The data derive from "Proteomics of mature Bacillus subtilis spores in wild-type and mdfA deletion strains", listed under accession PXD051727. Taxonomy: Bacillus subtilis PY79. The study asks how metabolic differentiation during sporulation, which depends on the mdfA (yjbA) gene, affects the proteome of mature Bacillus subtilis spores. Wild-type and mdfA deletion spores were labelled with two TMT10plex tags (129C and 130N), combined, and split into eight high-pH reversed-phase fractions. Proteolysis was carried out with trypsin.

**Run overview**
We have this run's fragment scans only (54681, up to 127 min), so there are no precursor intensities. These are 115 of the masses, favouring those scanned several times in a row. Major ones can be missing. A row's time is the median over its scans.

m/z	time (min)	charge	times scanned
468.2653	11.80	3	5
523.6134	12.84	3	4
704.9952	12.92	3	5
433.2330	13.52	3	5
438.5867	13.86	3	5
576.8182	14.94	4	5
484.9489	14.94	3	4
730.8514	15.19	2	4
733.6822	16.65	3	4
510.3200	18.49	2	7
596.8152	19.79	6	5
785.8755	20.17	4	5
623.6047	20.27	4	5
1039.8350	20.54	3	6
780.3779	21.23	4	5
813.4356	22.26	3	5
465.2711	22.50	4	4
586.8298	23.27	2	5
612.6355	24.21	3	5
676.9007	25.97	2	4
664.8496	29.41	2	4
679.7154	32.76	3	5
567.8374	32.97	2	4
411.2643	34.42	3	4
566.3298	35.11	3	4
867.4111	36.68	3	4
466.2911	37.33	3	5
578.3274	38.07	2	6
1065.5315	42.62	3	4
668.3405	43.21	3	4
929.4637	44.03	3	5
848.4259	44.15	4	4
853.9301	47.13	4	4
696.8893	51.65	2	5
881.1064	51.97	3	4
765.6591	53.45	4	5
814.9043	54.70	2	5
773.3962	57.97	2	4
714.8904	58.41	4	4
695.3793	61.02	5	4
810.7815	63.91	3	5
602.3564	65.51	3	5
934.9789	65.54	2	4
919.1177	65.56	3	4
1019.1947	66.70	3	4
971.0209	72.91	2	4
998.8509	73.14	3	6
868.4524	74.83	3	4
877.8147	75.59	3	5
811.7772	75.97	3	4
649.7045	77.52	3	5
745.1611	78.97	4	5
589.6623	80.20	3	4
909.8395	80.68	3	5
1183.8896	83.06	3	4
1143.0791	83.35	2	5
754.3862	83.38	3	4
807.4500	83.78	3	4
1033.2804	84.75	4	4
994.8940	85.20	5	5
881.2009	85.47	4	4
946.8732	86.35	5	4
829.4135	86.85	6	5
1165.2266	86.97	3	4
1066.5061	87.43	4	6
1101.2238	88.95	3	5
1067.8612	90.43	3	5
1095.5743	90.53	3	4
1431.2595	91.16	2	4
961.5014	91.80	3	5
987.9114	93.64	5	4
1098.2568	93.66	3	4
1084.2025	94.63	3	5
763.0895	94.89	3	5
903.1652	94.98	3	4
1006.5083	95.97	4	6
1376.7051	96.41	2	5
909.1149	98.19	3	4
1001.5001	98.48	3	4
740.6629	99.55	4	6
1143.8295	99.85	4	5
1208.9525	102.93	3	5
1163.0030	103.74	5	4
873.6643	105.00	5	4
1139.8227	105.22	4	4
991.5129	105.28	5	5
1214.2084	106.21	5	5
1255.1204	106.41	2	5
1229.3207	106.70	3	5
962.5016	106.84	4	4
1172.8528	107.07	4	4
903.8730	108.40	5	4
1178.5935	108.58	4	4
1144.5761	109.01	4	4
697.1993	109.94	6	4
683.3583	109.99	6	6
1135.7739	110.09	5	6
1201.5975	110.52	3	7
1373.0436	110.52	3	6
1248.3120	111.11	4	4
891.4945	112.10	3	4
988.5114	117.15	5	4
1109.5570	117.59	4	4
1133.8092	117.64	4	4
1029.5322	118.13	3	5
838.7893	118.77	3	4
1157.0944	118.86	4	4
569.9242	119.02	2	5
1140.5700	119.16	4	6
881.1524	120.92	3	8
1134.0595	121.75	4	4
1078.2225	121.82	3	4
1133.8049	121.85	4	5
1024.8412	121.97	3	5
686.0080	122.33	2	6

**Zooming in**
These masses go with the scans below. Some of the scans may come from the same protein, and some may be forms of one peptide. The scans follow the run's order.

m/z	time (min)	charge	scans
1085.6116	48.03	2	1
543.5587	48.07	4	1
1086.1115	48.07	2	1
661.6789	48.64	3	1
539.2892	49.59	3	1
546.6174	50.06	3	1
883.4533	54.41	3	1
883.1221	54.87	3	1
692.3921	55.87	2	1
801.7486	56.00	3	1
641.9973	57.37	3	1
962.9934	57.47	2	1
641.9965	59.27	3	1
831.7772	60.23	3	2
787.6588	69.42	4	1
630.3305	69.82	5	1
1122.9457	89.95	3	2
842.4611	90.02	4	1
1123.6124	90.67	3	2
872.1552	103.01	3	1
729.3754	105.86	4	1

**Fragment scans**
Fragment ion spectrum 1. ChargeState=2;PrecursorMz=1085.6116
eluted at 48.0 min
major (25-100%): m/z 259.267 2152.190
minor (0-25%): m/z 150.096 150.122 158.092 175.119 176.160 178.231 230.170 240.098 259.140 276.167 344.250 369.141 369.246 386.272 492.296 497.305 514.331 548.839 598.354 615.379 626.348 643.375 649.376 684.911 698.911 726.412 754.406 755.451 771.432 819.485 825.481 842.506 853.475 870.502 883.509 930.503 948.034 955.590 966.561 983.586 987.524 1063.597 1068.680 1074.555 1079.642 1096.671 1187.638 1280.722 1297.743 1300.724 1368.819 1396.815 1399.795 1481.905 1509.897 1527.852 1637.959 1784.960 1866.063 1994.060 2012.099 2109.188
Candidates, best first:
* [+229.1629]-RQEQVLLSGGVIQQETR - 99%
Labelled peaks: y1-NH3 (158.092), y1 (175.119), intact tag (230.170), y2-NH3 (259.140), y2 (276.167), b1 (386.272), b2-NH3 (497.305), b2 (514.331), a3 (615.379), b3-NH3 (626.348), b3 (643.375), b10²⁺ (649.376), b11²⁺ (698.911), b4-NH3 (754.406), b12²⁺ (755.451), b4 (771.432), b13²⁺ (819.485), a5 (842.506), b5-NH3 (853.475), b5 (870.502), b14²⁺ (883.509), y8 (930.503), b15²⁺ (948.034), a6 (955.590), b6-NH3 (966.561), b6 (983.586), y9 (987.524), a7 (1068.680), y10 (1074.555), b7-NH3 (1079.642), b7 (1096.671), y11 (1187.638), b10-NH3 (1280.722), b10 (1297.743), y12 (1300.724), a11 (1368.819), b11 (1396.815), y13 (1399.795), a12 (1481.905), b12 (1509.897), y14 (1527.852), b13 (1637.959), y16 (1784.960)

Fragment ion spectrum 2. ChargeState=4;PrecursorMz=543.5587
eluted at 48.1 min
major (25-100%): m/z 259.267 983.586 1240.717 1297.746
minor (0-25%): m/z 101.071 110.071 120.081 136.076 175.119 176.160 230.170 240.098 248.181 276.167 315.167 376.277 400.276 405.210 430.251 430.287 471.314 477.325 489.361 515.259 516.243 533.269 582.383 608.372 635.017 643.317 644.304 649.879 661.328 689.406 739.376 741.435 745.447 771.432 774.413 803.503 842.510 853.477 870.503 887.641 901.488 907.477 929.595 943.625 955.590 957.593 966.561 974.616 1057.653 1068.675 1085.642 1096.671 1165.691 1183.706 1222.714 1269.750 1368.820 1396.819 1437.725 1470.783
Candidates, best first:
* [+229.1629]-RQEQVLLSGGVIQQETR with an M+1 precursor - 99%
Labelled peaks: immonium Q (101.071), y1 (175.119), intact tag (230.170), y2 (276.167), LSGG internal (315.167), y3 (405.210), y4-H2O (515.259), y4-NH3 (516.243), y4 (533.269), y5-H2O (643.317), y5-NH3 (644.304), y5 (661.328), b4 (771.432), y6 (774.413), a5 (842.510), b5-NH3 (853.477), b5 (870.503), a6 (955.590), b6-NH3 (966.561), b6 (983.586), a7 (1068.675), b7 (1096.671), b8-H2O (1165.691), b8 (1183.706), b9-H2O (1222.714), b9 (1240.717), a10 (1269.750), b10 (1297.746), a11 (1368.820), b11 (1396.819)

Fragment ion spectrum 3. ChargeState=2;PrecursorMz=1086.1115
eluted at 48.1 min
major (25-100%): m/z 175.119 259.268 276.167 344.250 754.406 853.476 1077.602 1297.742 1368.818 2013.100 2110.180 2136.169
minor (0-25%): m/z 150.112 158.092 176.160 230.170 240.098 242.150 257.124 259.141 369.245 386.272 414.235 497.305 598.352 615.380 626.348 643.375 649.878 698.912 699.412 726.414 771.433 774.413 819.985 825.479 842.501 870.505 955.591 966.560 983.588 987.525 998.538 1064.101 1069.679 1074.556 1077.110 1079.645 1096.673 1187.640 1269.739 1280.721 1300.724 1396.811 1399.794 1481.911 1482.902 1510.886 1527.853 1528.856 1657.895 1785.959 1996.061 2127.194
Candidates, best first:
* [+229.1629]-RQEQVLLSGGVIQQETR with an M+1 precursor - 99%
Labelled peaks: y1-NH3 (158.092), y1 (175.119), intact tag (230.170), IQ internal (242.150), QQ internal (257.124), y2-NH3 (259.141), y2 (276.167), b1 (386.272), b2-NH3 (497.305), a3 (615.380), b3-NH3 (626.348), b3 (643.375), b11²⁺ (698.912), b11²⁺ 13C (699.412), b4-NH3 (754.406), b4 (771.433), y6 (774.413), a5 (842.501), b5-NH3 (853.476), b5 (870.505), a6 (955.591), b6-NH3 (966.560), b6 (983.588), y9 (987.525), y10 (1074.556), precursor-NH3²⁺ (1077.110), b7-NH3 (1079.645), b7 (1096.673), y11 (1187.640), b10-NH3 (1280.721), b10 (1297.742), y12 (1300.724), a11 (1368.818), b11 (1396.811), y13 (1399.794), y14 (1527.853), y14 13C (1528.856)

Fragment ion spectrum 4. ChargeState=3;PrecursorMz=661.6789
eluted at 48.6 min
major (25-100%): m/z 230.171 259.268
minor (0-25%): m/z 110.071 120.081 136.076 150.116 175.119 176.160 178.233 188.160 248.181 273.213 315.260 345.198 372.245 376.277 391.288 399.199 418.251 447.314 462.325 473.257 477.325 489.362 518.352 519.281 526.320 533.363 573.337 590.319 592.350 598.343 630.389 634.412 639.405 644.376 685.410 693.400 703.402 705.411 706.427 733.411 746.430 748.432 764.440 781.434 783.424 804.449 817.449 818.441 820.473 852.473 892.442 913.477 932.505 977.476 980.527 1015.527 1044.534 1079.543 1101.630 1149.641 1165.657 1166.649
Candidates, best first:
* [+229.1629]-AAM[+15.9949]ALNC[+57.0215]EIATDTK[+229.1629] - 99%
Labelled peaks: intact tag (230.171), a1 (273.213), b2 (372.245), y1 (376.277), y2 (477.325), b3 (519.281), b4-CH4SO (526.320), b4 (590.319), y3 (592.350), b5-CH4SO (639.405), y4 (693.400), b5 (703.402), y5-H2O (746.430), y5 (764.440), b6 (817.449), b7-CH4SO (913.477), b7 (977.476)

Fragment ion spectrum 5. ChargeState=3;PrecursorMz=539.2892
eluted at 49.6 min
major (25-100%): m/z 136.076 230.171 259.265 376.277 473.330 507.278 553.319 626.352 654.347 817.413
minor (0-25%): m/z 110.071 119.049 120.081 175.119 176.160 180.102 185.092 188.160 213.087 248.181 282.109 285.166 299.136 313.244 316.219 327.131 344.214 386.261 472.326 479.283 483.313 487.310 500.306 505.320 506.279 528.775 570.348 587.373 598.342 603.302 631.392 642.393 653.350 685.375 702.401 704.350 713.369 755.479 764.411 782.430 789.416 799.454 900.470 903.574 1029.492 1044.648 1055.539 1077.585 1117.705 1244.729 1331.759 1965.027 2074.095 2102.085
Candidates, best first:
* [+229.1629]-NYFYPDNPK[+229.1629] - 99%
Labelled peaks: immonium F (120.081), immonium Y (136.076), PD-CO internal (185.092), PD internal (213.087), intact tag (230.171), a1 (316.219), PDN internal (327.131), b1 (344.214), y1 (376.277), y2 (473.330), a2 (479.283), b2 (507.278), y3-NH3 (570.348), y3 (587.373), a3 (626.352), b3 (654.347), y4-NH3 (685.375), y4 (702.401), y5-NH3 (782.430), a4 (789.416), y5 (799.454), b4 (817.413), b6 (1029.492)

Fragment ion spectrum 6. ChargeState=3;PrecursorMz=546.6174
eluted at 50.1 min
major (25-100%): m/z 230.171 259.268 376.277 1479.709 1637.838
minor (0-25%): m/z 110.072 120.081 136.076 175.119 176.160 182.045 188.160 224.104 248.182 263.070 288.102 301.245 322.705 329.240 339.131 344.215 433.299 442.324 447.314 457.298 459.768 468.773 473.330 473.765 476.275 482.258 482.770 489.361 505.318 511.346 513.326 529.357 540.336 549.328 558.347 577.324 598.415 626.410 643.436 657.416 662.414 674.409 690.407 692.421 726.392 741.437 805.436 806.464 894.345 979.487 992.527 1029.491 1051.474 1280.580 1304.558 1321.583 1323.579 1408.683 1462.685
Candidates, best first: not identified

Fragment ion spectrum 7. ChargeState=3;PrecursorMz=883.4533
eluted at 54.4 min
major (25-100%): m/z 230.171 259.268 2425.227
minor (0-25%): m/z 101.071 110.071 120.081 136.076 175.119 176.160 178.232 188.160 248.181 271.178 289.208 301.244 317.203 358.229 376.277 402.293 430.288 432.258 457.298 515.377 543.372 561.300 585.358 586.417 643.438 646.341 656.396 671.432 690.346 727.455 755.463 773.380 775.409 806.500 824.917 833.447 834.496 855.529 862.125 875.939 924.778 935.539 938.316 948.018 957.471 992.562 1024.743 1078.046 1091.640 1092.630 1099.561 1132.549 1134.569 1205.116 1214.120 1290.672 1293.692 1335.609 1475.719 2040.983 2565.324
Candidates, best first:
* [+229.1629]-SIIQYTGVSDC[+57.0215]K[+229.1629]M[+15.9949]EEGSLR with an M+1 precursor - 99%
Labelled peaks: immonium Q (101.071), immonium Y (136.076), y1 (175.119), intact tag (230.171), y2-NH3 (271.178), a1 (289.208), b1 (317.203), a2 (402.293), b2 (430.288), y4 (432.258), a3 (515.377), b3 (543.372), y5 (561.300), a4 (643.438), b4 (671.432), y6 (690.346), y7-CH4SO (773.380), a5 (806.500), b5 (834.496), b6 (935.539), b7 (992.562), b8 (1091.640), b15-H2O²⁺ (1099.561), y9-CH4SO (1290.672), b10 (1293.692), y16-CH4SO (2040.983)

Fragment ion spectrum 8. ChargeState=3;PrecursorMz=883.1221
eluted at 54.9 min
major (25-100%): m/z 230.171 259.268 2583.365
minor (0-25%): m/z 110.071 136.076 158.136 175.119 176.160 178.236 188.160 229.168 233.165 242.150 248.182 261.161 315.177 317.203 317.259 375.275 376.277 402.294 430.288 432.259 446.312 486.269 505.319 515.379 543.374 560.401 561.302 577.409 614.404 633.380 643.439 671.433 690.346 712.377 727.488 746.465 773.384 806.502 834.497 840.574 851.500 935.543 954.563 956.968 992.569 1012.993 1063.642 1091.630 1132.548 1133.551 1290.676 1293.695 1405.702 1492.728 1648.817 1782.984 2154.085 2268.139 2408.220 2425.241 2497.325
Candidates, best first:
* [+229.1629]-SIIQYTGVSDC[+57.0215]K[+229.1629]M[+15.9949]EEGSLR - 99%
Labelled peaks: immonium Y (136.076), y1 (175.119), intact tag (230.171), b1 (317.203), a2 (402.294), b2 (430.288), y4 (432.259), a3 (515.379), b3 (543.374), y5 (561.302), a4 (643.439), b4 (671.433), y6 (690.346), y7-CH4SO (773.384), a5 (806.502), b5 (834.497), b6 (935.543), b7 (992.569), a8 (1063.642), b8 (1091.630), y9-CH4SO (1290.676), b10 (1293.695), y10-CH4SO (1405.702), y11-CH4SO (1492.728), y13-CH4SO (1648.817), y17-CH4SO (2154.085)

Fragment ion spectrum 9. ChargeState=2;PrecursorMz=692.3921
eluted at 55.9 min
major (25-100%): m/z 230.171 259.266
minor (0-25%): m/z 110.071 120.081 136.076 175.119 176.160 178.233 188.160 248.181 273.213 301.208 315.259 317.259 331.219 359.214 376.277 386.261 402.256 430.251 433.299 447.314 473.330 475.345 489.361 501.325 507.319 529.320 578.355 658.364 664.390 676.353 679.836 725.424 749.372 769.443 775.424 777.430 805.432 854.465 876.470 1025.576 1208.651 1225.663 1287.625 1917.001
Candidates, best first:
* [+229.1629]-EAVEFAMK[+229.1629] with an M+1 precursor - 99%
Labelled peaks: immonium F (120.081), intact tag (230.171), a1 (331.219), b1 (359.214), y1 (376.277), a2 (402.256), b2 (430.251), a3 (501.325), y2 (507.319), b3 (529.320), y3 (578.355), b4 (658.364), y4 (725.424), b5 (805.432), y5 (854.465), b6 (876.470)

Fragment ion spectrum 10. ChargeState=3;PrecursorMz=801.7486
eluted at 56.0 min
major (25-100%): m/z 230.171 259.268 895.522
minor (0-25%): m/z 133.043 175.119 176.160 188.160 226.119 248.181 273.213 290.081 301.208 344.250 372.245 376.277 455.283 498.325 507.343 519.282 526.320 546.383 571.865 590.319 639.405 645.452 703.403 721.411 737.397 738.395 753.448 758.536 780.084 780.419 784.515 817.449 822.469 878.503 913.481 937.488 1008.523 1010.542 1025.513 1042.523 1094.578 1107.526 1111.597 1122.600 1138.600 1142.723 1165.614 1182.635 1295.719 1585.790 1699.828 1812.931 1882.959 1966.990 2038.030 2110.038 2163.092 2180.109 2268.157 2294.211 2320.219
Candidates, best first:
* [+229.1629]-AAM[+15.9949]ALNC[+57.0215]EIATDTK[+229.1629]FDR with an M+2 precursor - 99%
Labelled peaks: immonium C(cam) (133.043), y1 (175.119), intact tag (230.171), a1 (273.213), b1 (301.208), a2 (344.250), b2 (372.245), b3-CH4SO (455.283), b3 (519.282), b4-CH4SO (526.320), b4 (590.319), b5-CH4SO (639.405), b5 (703.403), DTK[+229.1629]F internal (721.411), b6-CH4SO (753.448), b6 (817.449), y5-NH3 (878.503), y5 (895.522), b7-CH4SO (913.481), y6 (1010.542), b8-CH4SO (1042.523), y7-NH3 (1094.578), y7 (1111.597), y8-NH3 (1165.614), y8 (1182.635), y9 (1295.719), y14 (1882.959)

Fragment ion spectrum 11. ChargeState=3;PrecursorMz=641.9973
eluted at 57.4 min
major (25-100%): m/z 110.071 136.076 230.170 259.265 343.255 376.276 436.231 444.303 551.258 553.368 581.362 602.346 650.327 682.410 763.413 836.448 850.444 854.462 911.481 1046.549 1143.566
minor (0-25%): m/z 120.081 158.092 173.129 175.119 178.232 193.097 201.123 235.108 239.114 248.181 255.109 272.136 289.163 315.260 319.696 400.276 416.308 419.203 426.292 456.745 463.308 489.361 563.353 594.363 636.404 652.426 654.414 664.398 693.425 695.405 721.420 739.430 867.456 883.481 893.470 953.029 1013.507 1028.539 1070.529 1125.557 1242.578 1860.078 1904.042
Candidates, best first:
* [+229.1629]-LTHTGDGYSLVDFNR - 99%
Labelled peaks: immonium H (110.071), immonium F (120.081), immonium Y (136.076), y1-NH3 (158.092), SL-CO internal (173.129), y1 (175.119), SL internal (201.123), intact tag (230.170), TH internal (239.114), y2-NH3 (272.136), y2 (289.163), a1 (315.260), b1 (343.255), a2 (416.308), y3-NH3 (419.203), b2-H2O (426.292), y3 (436.231), b2 (444.303), y4 (551.258), a3 (553.368), b3-H2O (563.353), b3 (581.362), y5 (650.327), a4 (654.414), b4-H2O (664.398), b4 (682.410), b5-H2O (721.420), b5 (739.430), y6 (763.413), b6-H2O (836.448), y7 (850.444), b6 (854.462), a7 (883.481), b7-H2O (893.470), b7 (911.481), y8 (1013.507), y9 (1070.529), b9-H2O (1143.566), y11 (1242.578)

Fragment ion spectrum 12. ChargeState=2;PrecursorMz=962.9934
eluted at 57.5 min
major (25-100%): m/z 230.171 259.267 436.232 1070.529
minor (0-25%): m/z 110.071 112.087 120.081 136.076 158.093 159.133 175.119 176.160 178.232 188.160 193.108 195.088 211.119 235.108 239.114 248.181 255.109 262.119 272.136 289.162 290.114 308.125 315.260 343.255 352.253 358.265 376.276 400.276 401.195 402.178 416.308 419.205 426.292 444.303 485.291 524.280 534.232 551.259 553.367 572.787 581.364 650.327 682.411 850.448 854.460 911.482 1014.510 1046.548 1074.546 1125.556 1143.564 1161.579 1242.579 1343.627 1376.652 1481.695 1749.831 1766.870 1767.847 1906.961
Candidates, best first:
* [+229.1629]-LTHTGDGYSLVDFNR with an M+1 precursor - 99%
Labelled peaks: immonium H (110.071), immonium R-NH3 (112.087), immonium F (120.081), immonium Y (136.076), y1-NH3 (158.093), y1 (175.119), TH-CO internal (211.119), intact tag (230.171), TH internal (239.114), FN internal (262.119), y2-NH3 (272.136), y2 (289.162), GYS-H2O internal (290.114), GYS internal (308.125), a1 (315.260), b1 (343.255), a2 (416.308), y3-NH3 (419.205), b2-H2O (426.292), y3 (436.232), b2 (444.303), y4-NH3 (534.232), y4 (551.259), a3 (553.367), b3 (581.364), y5 (650.327), b4 (682.411), y7 (850.448), b6 (854.460), b7 (911.482), a8 (1046.548), y9 (1070.529), b8 (1074.546), b9-H2O (1143.564), b9 (1161.579), y11 (1242.579), y12 (1343.627)

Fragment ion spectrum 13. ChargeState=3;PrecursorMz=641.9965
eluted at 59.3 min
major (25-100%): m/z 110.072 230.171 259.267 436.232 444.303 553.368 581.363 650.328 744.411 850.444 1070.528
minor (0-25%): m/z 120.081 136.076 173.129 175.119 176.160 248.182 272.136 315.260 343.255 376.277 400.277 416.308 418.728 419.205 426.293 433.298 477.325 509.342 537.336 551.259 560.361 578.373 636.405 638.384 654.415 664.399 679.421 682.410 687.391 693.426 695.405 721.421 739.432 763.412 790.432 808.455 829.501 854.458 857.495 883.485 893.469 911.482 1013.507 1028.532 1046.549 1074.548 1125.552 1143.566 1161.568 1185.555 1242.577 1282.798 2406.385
The same precursor as scan 11, but 2 min later. The peaks in common include scan 11's y3, y4, y5, y6, y7, y8, y9 and y11.
Candidates, best first:
* [+229.1629]-LTHTGDGYSLVDFNR - 99%
Labelled peaks: immonium H (110.072), immonium F (120.081), immonium Y (136.076), y1 (175.119), intact tag (230.171), y2-NH3 (272.136), a1 (315.260), b1 (343.255), a2 (416.308), b6-H2O²⁺ (418.728), y3-NH3 (419.205), b2-H2O (426.293), y3 (436.232), b2 (444.303), y4 (551.259), a3 (553.368), b3 (581.363), y5 (650.328), a4 (654.415), b4-H2O (664.399), b4 (682.410), b5-H2O (721.421), b5 (739.432), y6 (763.412), y7 (850.444), b6 (854.458), a7 (883.485), b7-H2O (893.469), b7 (911.482), y8 (1013.507), a8 (1046.549), y9 (1070.528), b8 (1074.548), b9-H2O (1143.566), b9 (1161.568), y10 (1185.555), y11 (1242.577)

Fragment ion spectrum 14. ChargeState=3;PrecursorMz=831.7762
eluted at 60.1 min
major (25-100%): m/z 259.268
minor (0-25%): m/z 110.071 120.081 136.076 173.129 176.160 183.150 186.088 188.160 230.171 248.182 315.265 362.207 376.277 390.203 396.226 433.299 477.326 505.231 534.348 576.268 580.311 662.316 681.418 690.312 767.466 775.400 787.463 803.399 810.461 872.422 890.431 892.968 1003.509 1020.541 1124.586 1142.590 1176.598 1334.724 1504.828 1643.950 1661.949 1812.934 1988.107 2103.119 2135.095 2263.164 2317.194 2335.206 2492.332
Candidates, best first:
* [+229.1629]-C[+57.0215]DANISLRPIGQEEFGTK[+229.1629] - 99%
Labelled peaks: immonium F (120.081), intact tag (230.171), a1 (362.207), y1 (376.277), b1 (390.203), PIGQ internal (396.226), y2 (477.326), b2 (505.231), y3 (534.348), b3 (576.268), b8²⁺ (580.311), a4 (662.316), y4 (681.418), b4 (690.312), a5 (775.400), b5 (803.399), y5 (810.461), b6-H2O (872.422), b6 (890.431), b7 (1003.509), y8 (1124.586), b8-NH3 (1142.590), y10 (1334.724), b14 (1812.934)

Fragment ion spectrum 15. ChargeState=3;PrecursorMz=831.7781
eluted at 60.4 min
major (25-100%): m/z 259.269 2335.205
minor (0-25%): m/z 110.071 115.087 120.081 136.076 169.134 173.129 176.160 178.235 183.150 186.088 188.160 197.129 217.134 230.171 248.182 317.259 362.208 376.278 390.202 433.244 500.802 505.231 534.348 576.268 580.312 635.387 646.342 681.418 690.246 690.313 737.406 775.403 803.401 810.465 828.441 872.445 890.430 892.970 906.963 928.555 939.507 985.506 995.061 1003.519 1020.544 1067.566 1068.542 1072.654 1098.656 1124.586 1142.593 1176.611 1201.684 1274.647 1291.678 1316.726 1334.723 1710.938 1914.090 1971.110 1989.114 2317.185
The same precursor as scan 14 and at about the same time. Shared peaks include scan 14's b7, b8²⁺, y1, y3, y4, y5, y8 and y10.
Candidates, best first:
* [+229.1629]-C[+57.0215]DANISLRPIGQEEFGTK[+229.1629] - 99%
Labelled peaks: immonium F (120.081), intact tag (230.171), a1 (362.208), y1 (376.278), b1 (390.202), b2 (505.231), y3 (534.348), b3 (576.268), b8²⁺ (580.312), y4 (681.418), b4 (690.313), y11-NH3²⁺ (737.406), a5 (775.403), b5 (803.401), y5 (810.465), b6 (890.430), b14²⁺ (906.963), y6 (939.507), b7-H2O (985.506), y16²⁺ (995.061), b7 (1003.519), y7 (1067.566), y8 (1124.586), b8-NH3 (1142.593), y10-H2O (1316.726), y10 (1334.723), y16-H2O (1971.110), y16 (1989.114)

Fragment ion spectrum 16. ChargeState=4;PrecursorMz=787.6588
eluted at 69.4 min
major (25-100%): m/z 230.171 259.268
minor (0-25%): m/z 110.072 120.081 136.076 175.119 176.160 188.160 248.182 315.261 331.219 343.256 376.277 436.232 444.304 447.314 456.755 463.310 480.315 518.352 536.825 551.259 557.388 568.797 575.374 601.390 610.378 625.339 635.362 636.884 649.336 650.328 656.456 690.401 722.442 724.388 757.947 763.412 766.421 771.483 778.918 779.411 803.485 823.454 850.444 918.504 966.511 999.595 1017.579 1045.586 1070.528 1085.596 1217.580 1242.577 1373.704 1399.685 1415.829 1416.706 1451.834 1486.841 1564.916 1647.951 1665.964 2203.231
Candidates, best first:
* [+229.1629]-LHLEEDAGK[+229.1629]LTHTGDGYSLVDFNR with an M+2 precursor - 90%
Labelled peaks: immonium H (110.072), immonium F (120.081), immonium Y (136.076), y1 (175.119), intact tag (230.171), a1 (315.261), b1 (343.256), y3 (436.232), b2 (480.315), y4 (551.259), b13³⁺ (635.362), y5 (650.328), b4 (722.442), y6 (763.412), y7 (850.444), b6 (966.511), y9 (1070.528), y11 (1242.577), b9 (1451.834), b10 (1564.916), b11-H2O (1647.951), b11 (1665.964)

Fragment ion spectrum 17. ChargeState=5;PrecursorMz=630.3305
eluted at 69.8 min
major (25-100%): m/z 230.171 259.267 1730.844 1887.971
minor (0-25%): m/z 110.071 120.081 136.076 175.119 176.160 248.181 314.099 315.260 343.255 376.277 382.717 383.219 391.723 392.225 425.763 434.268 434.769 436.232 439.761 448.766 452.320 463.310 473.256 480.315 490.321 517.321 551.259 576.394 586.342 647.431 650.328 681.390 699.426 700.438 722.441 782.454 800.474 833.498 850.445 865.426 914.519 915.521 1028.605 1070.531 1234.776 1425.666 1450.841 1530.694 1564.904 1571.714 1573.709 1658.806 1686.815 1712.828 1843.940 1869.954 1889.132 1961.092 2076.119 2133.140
Candidates, best first:
* [+229.1629]-LHLEEDAGK[+229.1629]LTHTGDGYSLVDFNR with an M+2 precursor - 99%
Labelled peaks: immonium H (110.071), immonium F (120.081), immonium Y (136.076), y1 (175.119), intact tag (230.171), a1 (315.260), b1 (343.255), y3 (436.232), a2 (452.320), b2 (480.315), y4 (551.259), y5 (650.328), b4 (722.441), y7 (850.445), y9 (1070.531), b10 (1564.904), b14 (1961.092), b15 (2076.119), b16 (2133.140)

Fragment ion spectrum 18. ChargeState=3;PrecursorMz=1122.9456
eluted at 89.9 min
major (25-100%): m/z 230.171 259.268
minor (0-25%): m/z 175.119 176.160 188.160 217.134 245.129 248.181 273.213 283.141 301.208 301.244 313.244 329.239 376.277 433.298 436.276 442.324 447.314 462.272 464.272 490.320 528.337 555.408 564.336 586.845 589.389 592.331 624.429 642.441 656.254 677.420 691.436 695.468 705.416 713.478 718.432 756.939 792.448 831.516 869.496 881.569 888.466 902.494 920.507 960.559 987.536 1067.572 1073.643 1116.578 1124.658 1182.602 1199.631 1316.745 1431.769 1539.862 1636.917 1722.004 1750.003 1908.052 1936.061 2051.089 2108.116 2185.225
Candidates, best first:
* [+229.1629]-AYQISQFDK[+229.1629]PIGEN[+0.9840]GWIEIEVGGK[+229.1629] - 99%
Labelled peaks: intact tag (230.171), a1 (273.213), b1 (301.208), y1 (376.277), y2 (433.298), a2 (436.276), b2 (464.272), y3 (490.320), a3 (564.336), y4 (589.389), b3 (592.331), a4 (677.420), b4 (705.416), y5 (718.432), b5 (792.448), y6 (831.516), b6-H2O (902.494), b6 (920.507), y7 (960.559), b7 (1067.572), y8 (1073.643), b8 (1182.602), y10 (1316.745), y11 (1431.769), b9 (1539.862), b10 (1636.917), a11 (1722.004), b11 (1750.003), b13 (1936.061), b14 (2051.089), b15 (2108.116), y16 (2185.225)

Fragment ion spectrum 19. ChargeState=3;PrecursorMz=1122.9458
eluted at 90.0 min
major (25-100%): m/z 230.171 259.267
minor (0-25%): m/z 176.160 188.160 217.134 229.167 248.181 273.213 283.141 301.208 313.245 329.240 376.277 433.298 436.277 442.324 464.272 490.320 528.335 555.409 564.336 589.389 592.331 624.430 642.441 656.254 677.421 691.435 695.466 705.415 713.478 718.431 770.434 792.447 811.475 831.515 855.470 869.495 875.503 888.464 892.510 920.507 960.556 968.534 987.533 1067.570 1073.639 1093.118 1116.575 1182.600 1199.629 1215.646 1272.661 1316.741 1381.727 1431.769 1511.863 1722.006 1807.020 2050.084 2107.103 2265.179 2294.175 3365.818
Same precursor as scan 18 and at about the same time. The peaks in common include scan 18's y3, y4, y5, y6, y7, y8, y10 and y11.
Candidates, best first:
* [+229.1629]-AYQISQFDK[+229.1629]PIGEN[+0.9840]GWIEIEVGGK[+229.1629] - 98%
Labelled peaks: intact tag (230.171), a1 (273.213), b1 (301.208), y1 (376.277), y2 (433.298), a2 (436.277), b2 (464.272), y3 (490.320), a3 (564.336), y4 (589.389), b3 (592.331), a4 (677.421), b4 (705.415), y5 (718.431), b9²⁺ (770.434), b5 (792.447), y6 (831.515), b11²⁺ (875.503), a6 (892.510), b6 (920.507), y7 (960.556), b13²⁺ (968.534), b7 (1067.570), y8 (1073.639), y16²⁺ (1093.118), b8 (1182.600), y18-NH3²⁺ (1215.646), y10 (1316.741), y11 (1431.769), b12 (1807.020), b16 (2294.175)

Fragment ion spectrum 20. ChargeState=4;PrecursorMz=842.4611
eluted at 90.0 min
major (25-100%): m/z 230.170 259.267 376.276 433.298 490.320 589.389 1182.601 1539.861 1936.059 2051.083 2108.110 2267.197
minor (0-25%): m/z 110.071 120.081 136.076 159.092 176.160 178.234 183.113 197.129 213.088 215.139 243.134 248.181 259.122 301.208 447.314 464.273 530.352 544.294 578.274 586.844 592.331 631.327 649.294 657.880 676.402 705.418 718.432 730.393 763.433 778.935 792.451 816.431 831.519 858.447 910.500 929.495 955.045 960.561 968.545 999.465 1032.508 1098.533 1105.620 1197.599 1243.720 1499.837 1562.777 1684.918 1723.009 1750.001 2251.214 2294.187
Same neutral mass as scan 19, at another charge and at about the same time. Recurring here: scan 19's b16, y1, y2, y3, y4, y5, y6 and y7.
Candidates, best first:
* [+229.1629]-AYQISQFDK[+229.1629]PIGEN[+0.9840]GWIEIEVGGK[+229.1629] - 95%
Labelled peaks: immonium F (120.081), immonium Y (136.076), immonium W (159.092), IE-CO internal (215.139), intact tag (230.170), IE internal (243.134), b1 (301.208), y1 (376.276), y2 (433.298), b2 (464.273), y3 (490.320), y4 (589.389), b3 (592.331), b4 (705.418), y5 (718.432), b5 (792.451), y6 (831.519), y7 (960.561), b8 (1182.601), b9 (1539.861), b11 (1750.001), b13 (1936.059), b14 (2051.083), b15 (2108.110), b16 (2294.187)

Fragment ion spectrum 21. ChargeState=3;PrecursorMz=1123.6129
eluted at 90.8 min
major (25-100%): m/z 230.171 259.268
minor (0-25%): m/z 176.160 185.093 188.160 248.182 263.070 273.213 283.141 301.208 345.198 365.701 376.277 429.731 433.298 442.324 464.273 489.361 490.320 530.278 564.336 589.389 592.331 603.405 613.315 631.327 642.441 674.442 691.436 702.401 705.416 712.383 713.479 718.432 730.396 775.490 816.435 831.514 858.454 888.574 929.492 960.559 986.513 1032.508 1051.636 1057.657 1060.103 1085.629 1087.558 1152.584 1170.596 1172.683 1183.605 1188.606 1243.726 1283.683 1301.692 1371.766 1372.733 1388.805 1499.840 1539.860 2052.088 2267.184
Candidates, best first:
* [+229.1629]-AYQISQFDK[+229.1629]PIGEN[+0.9840]GWIEIEVGGK[+229.1629] with an M+2 precursor - 85%
Labelled peaks: intact tag (230.171), a1 (273.213), b1 (301.208), y1 (376.277), y2 (433.298), b2 (464.273), y3 (490.320), a3 (564.336), y4 (589.389), b3 (592.331), b4 (705.416), y5 (718.432), y6 (831.514), y7 (960.559), b9 (1539.860)

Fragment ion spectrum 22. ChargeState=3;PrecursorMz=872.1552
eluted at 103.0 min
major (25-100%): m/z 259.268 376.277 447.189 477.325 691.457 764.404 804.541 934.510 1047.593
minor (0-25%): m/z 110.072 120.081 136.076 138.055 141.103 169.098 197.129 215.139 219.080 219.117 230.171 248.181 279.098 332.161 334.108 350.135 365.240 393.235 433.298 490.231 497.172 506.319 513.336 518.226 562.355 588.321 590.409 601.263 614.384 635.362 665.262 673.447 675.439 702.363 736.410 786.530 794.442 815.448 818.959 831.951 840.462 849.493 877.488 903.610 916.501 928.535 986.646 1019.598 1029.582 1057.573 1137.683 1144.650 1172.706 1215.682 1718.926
Candidates, best first:
* [+229.1629]-YIEELGLPAYDAM[+15.9949]VLTLTK[+229.1629] - 99%
Labelled peaks: immonium Y (136.076), PA-CO internal (141.103), PA internal (169.098), LT-H2O internal (197.129), LT internal (215.139), AM[+15.9949] internal (219.080), intact tag (230.171), YD internal (279.098), PAY internal (332.161), DAM[+15.9949] internal (334.108), AYD internal (350.135), a1 (365.240), y1 (376.277), b1 (393.235), PAYD internal (447.189), y2 (477.325), YDAM[+15.9949] internal (497.172), b2 (506.319), PAYDA internal (518.226), y3 (590.409), b3 (635.362), PAYDAM[+15.9949] internal (665.262), y4-H2O (673.447), y4 (691.457), a4 (736.410), b4 (764.404), y5-H2O (786.530), y5 (804.541), a5 (849.493), b5 (877.488), y6 (903.610), b6-H2O (916.501), b6 (934.510), y7-CH4SO (986.646), a7 (1019.598), b7-H2O (1029.582), b7 (1047.593), b8 (1144.650), y9-CH4SO (1172.706), b9 (1215.682)

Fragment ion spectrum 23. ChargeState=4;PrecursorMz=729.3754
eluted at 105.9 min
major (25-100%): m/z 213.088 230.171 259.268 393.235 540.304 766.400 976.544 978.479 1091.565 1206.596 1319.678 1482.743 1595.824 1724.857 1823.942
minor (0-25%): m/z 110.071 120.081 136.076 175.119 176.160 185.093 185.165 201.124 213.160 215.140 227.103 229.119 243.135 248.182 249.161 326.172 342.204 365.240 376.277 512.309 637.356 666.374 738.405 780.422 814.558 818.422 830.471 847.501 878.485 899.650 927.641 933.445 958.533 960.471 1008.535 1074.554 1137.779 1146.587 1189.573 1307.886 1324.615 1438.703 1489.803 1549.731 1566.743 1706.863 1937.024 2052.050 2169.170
Candidates, best first:
* [+229.1629]-YFPEPDLVELYIDDEWK[+229.1629]ER - 99%
Labelled peaks: immonium F (120.081), immonium Y (136.076), y1 (175.119), PD-CO internal (185.093), LV-CO internal (185.165), DL-CO internal (201.124), PD internal (213.088), LV internal (213.160), EL-CO internal (215.140), PE internal (227.103), DL internal (229.119), intact tag (230.171), EL internal (243.135), PDL internal (326.172), LVE internal (342.204), a1 (365.240), b1 (393.235), a2 (512.309), b2 (540.304), b3 (637.356), a4 (738.405), b4 (766.400), y4-NH3 (830.471), y4 (847.501), y5-H2O (958.533), b6-H2O (960.471), y5 (976.544), b6 (978.479), y6-NH3 (1074.554), b7 (1091.565), y7-NH3 (1189.573), y7 (1206.596), b9 (1319.678), y9 (1482.743), b11 (1595.824), y11-H2O (1706.863), b13 (1823.942), y13 (1937.024), y14 (2052.050)

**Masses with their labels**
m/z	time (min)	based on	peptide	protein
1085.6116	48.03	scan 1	[+229.1629]-RQEQVLLSGGVIQQETR	a variant or close relative of gatB
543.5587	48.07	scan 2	[+229.1629]-RQEQVLLSGGVIQQETR with an M+1 precursor	a variant or close relative of gatB
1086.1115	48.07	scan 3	[+229.1629]-RQEQVLLSGGVIQQETR with an M+1 precursor	a variant or close relative of gatB
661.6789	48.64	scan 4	[+229.1629]-AAM[+15.9949]ALNC[+57.0215]EIATDTK[+229.1629]	gatB
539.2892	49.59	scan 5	[+229.1629]-NYFYPDNPK[+229.1629]	gatB
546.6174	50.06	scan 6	unknown	-
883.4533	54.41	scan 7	[+229.1629]-SIIQYTGVSDC[+57.0215]K[+229.1629]M[+15.9949]EEGSLR with an M+1 precursor	gatB
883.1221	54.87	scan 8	[+229.1629]-SIIQYTGVSDC[+57.0215]K[+229.1629]M[+15.9949]EEGSLR	gatB
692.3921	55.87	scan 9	[+229.1629]-EAVEFAMK[+229.1629] with an M+1 precursor	gatB
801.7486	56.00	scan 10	[+229.1629]-AAM[+15.9949]ALNC[+57.0215]EIATDTK[+229.1629]FDR with an M+2 precursor	gatB
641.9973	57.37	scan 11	[+229.1629]-LTHTGDGYSLVDFNR	gatB
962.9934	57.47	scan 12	[+229.1629]-LTHTGDGYSLVDFNR with an M+1 precursor	gatB
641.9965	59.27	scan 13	[+229.1629]-LTHTGDGYSLVDFNR	gatB
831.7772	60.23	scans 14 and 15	[+229.1629]-C[+57.0215]DANISLRPIGQEEFGTK[+229.1629]	gatB
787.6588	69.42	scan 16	[+229.1629]-LHLEEDAGK[+229.1629]LTHTGDGYSLVDFNR with an M+2 precursor	gatB
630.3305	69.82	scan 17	[+229.1629]-LHLEEDAGK[+229.1629]LTHTGDGYSLVDFNR with an M+2 precursor	gatB
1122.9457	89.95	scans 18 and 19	[+229.1629]-AYQISQFDK[+229.1629]PIGEN[+0.9840]GWIEIEVGGK[+229.1629]	gatB
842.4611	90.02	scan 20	[+229.1629]-AYQISQFDK[+229.1629]PIGEN[+0.9840]GWIEIEVGGK[+229.1629]	gatB
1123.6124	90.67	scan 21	[+229.1629]-AYQISQFDK[+229.1629]PIGEN[+0.9840]GWIEIEVGGK[+229.1629] with an M+2 precursor	gatB
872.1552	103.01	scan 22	[+229.1629]-YIEELGLPAYDAM[+15.9949]VLTLTK[+229.1629]	a variant or close relative of gatB
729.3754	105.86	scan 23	[+229.1629]-YFPEPDLVELYIDDEWK[+229.1629]ER	gatB

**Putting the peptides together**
- Scans 1, 2, 3, 4, 5, 7, 8, 9, 10, 11, 12, 13, 14, 15, 16, 17, 18, 19, 20, 21, 22 and 23: 12 peptides of Aspartyl/glutamyl-tRNA(Asn/Gln) amidotransferase subunit B (gatB, O30509) or of its close relatives.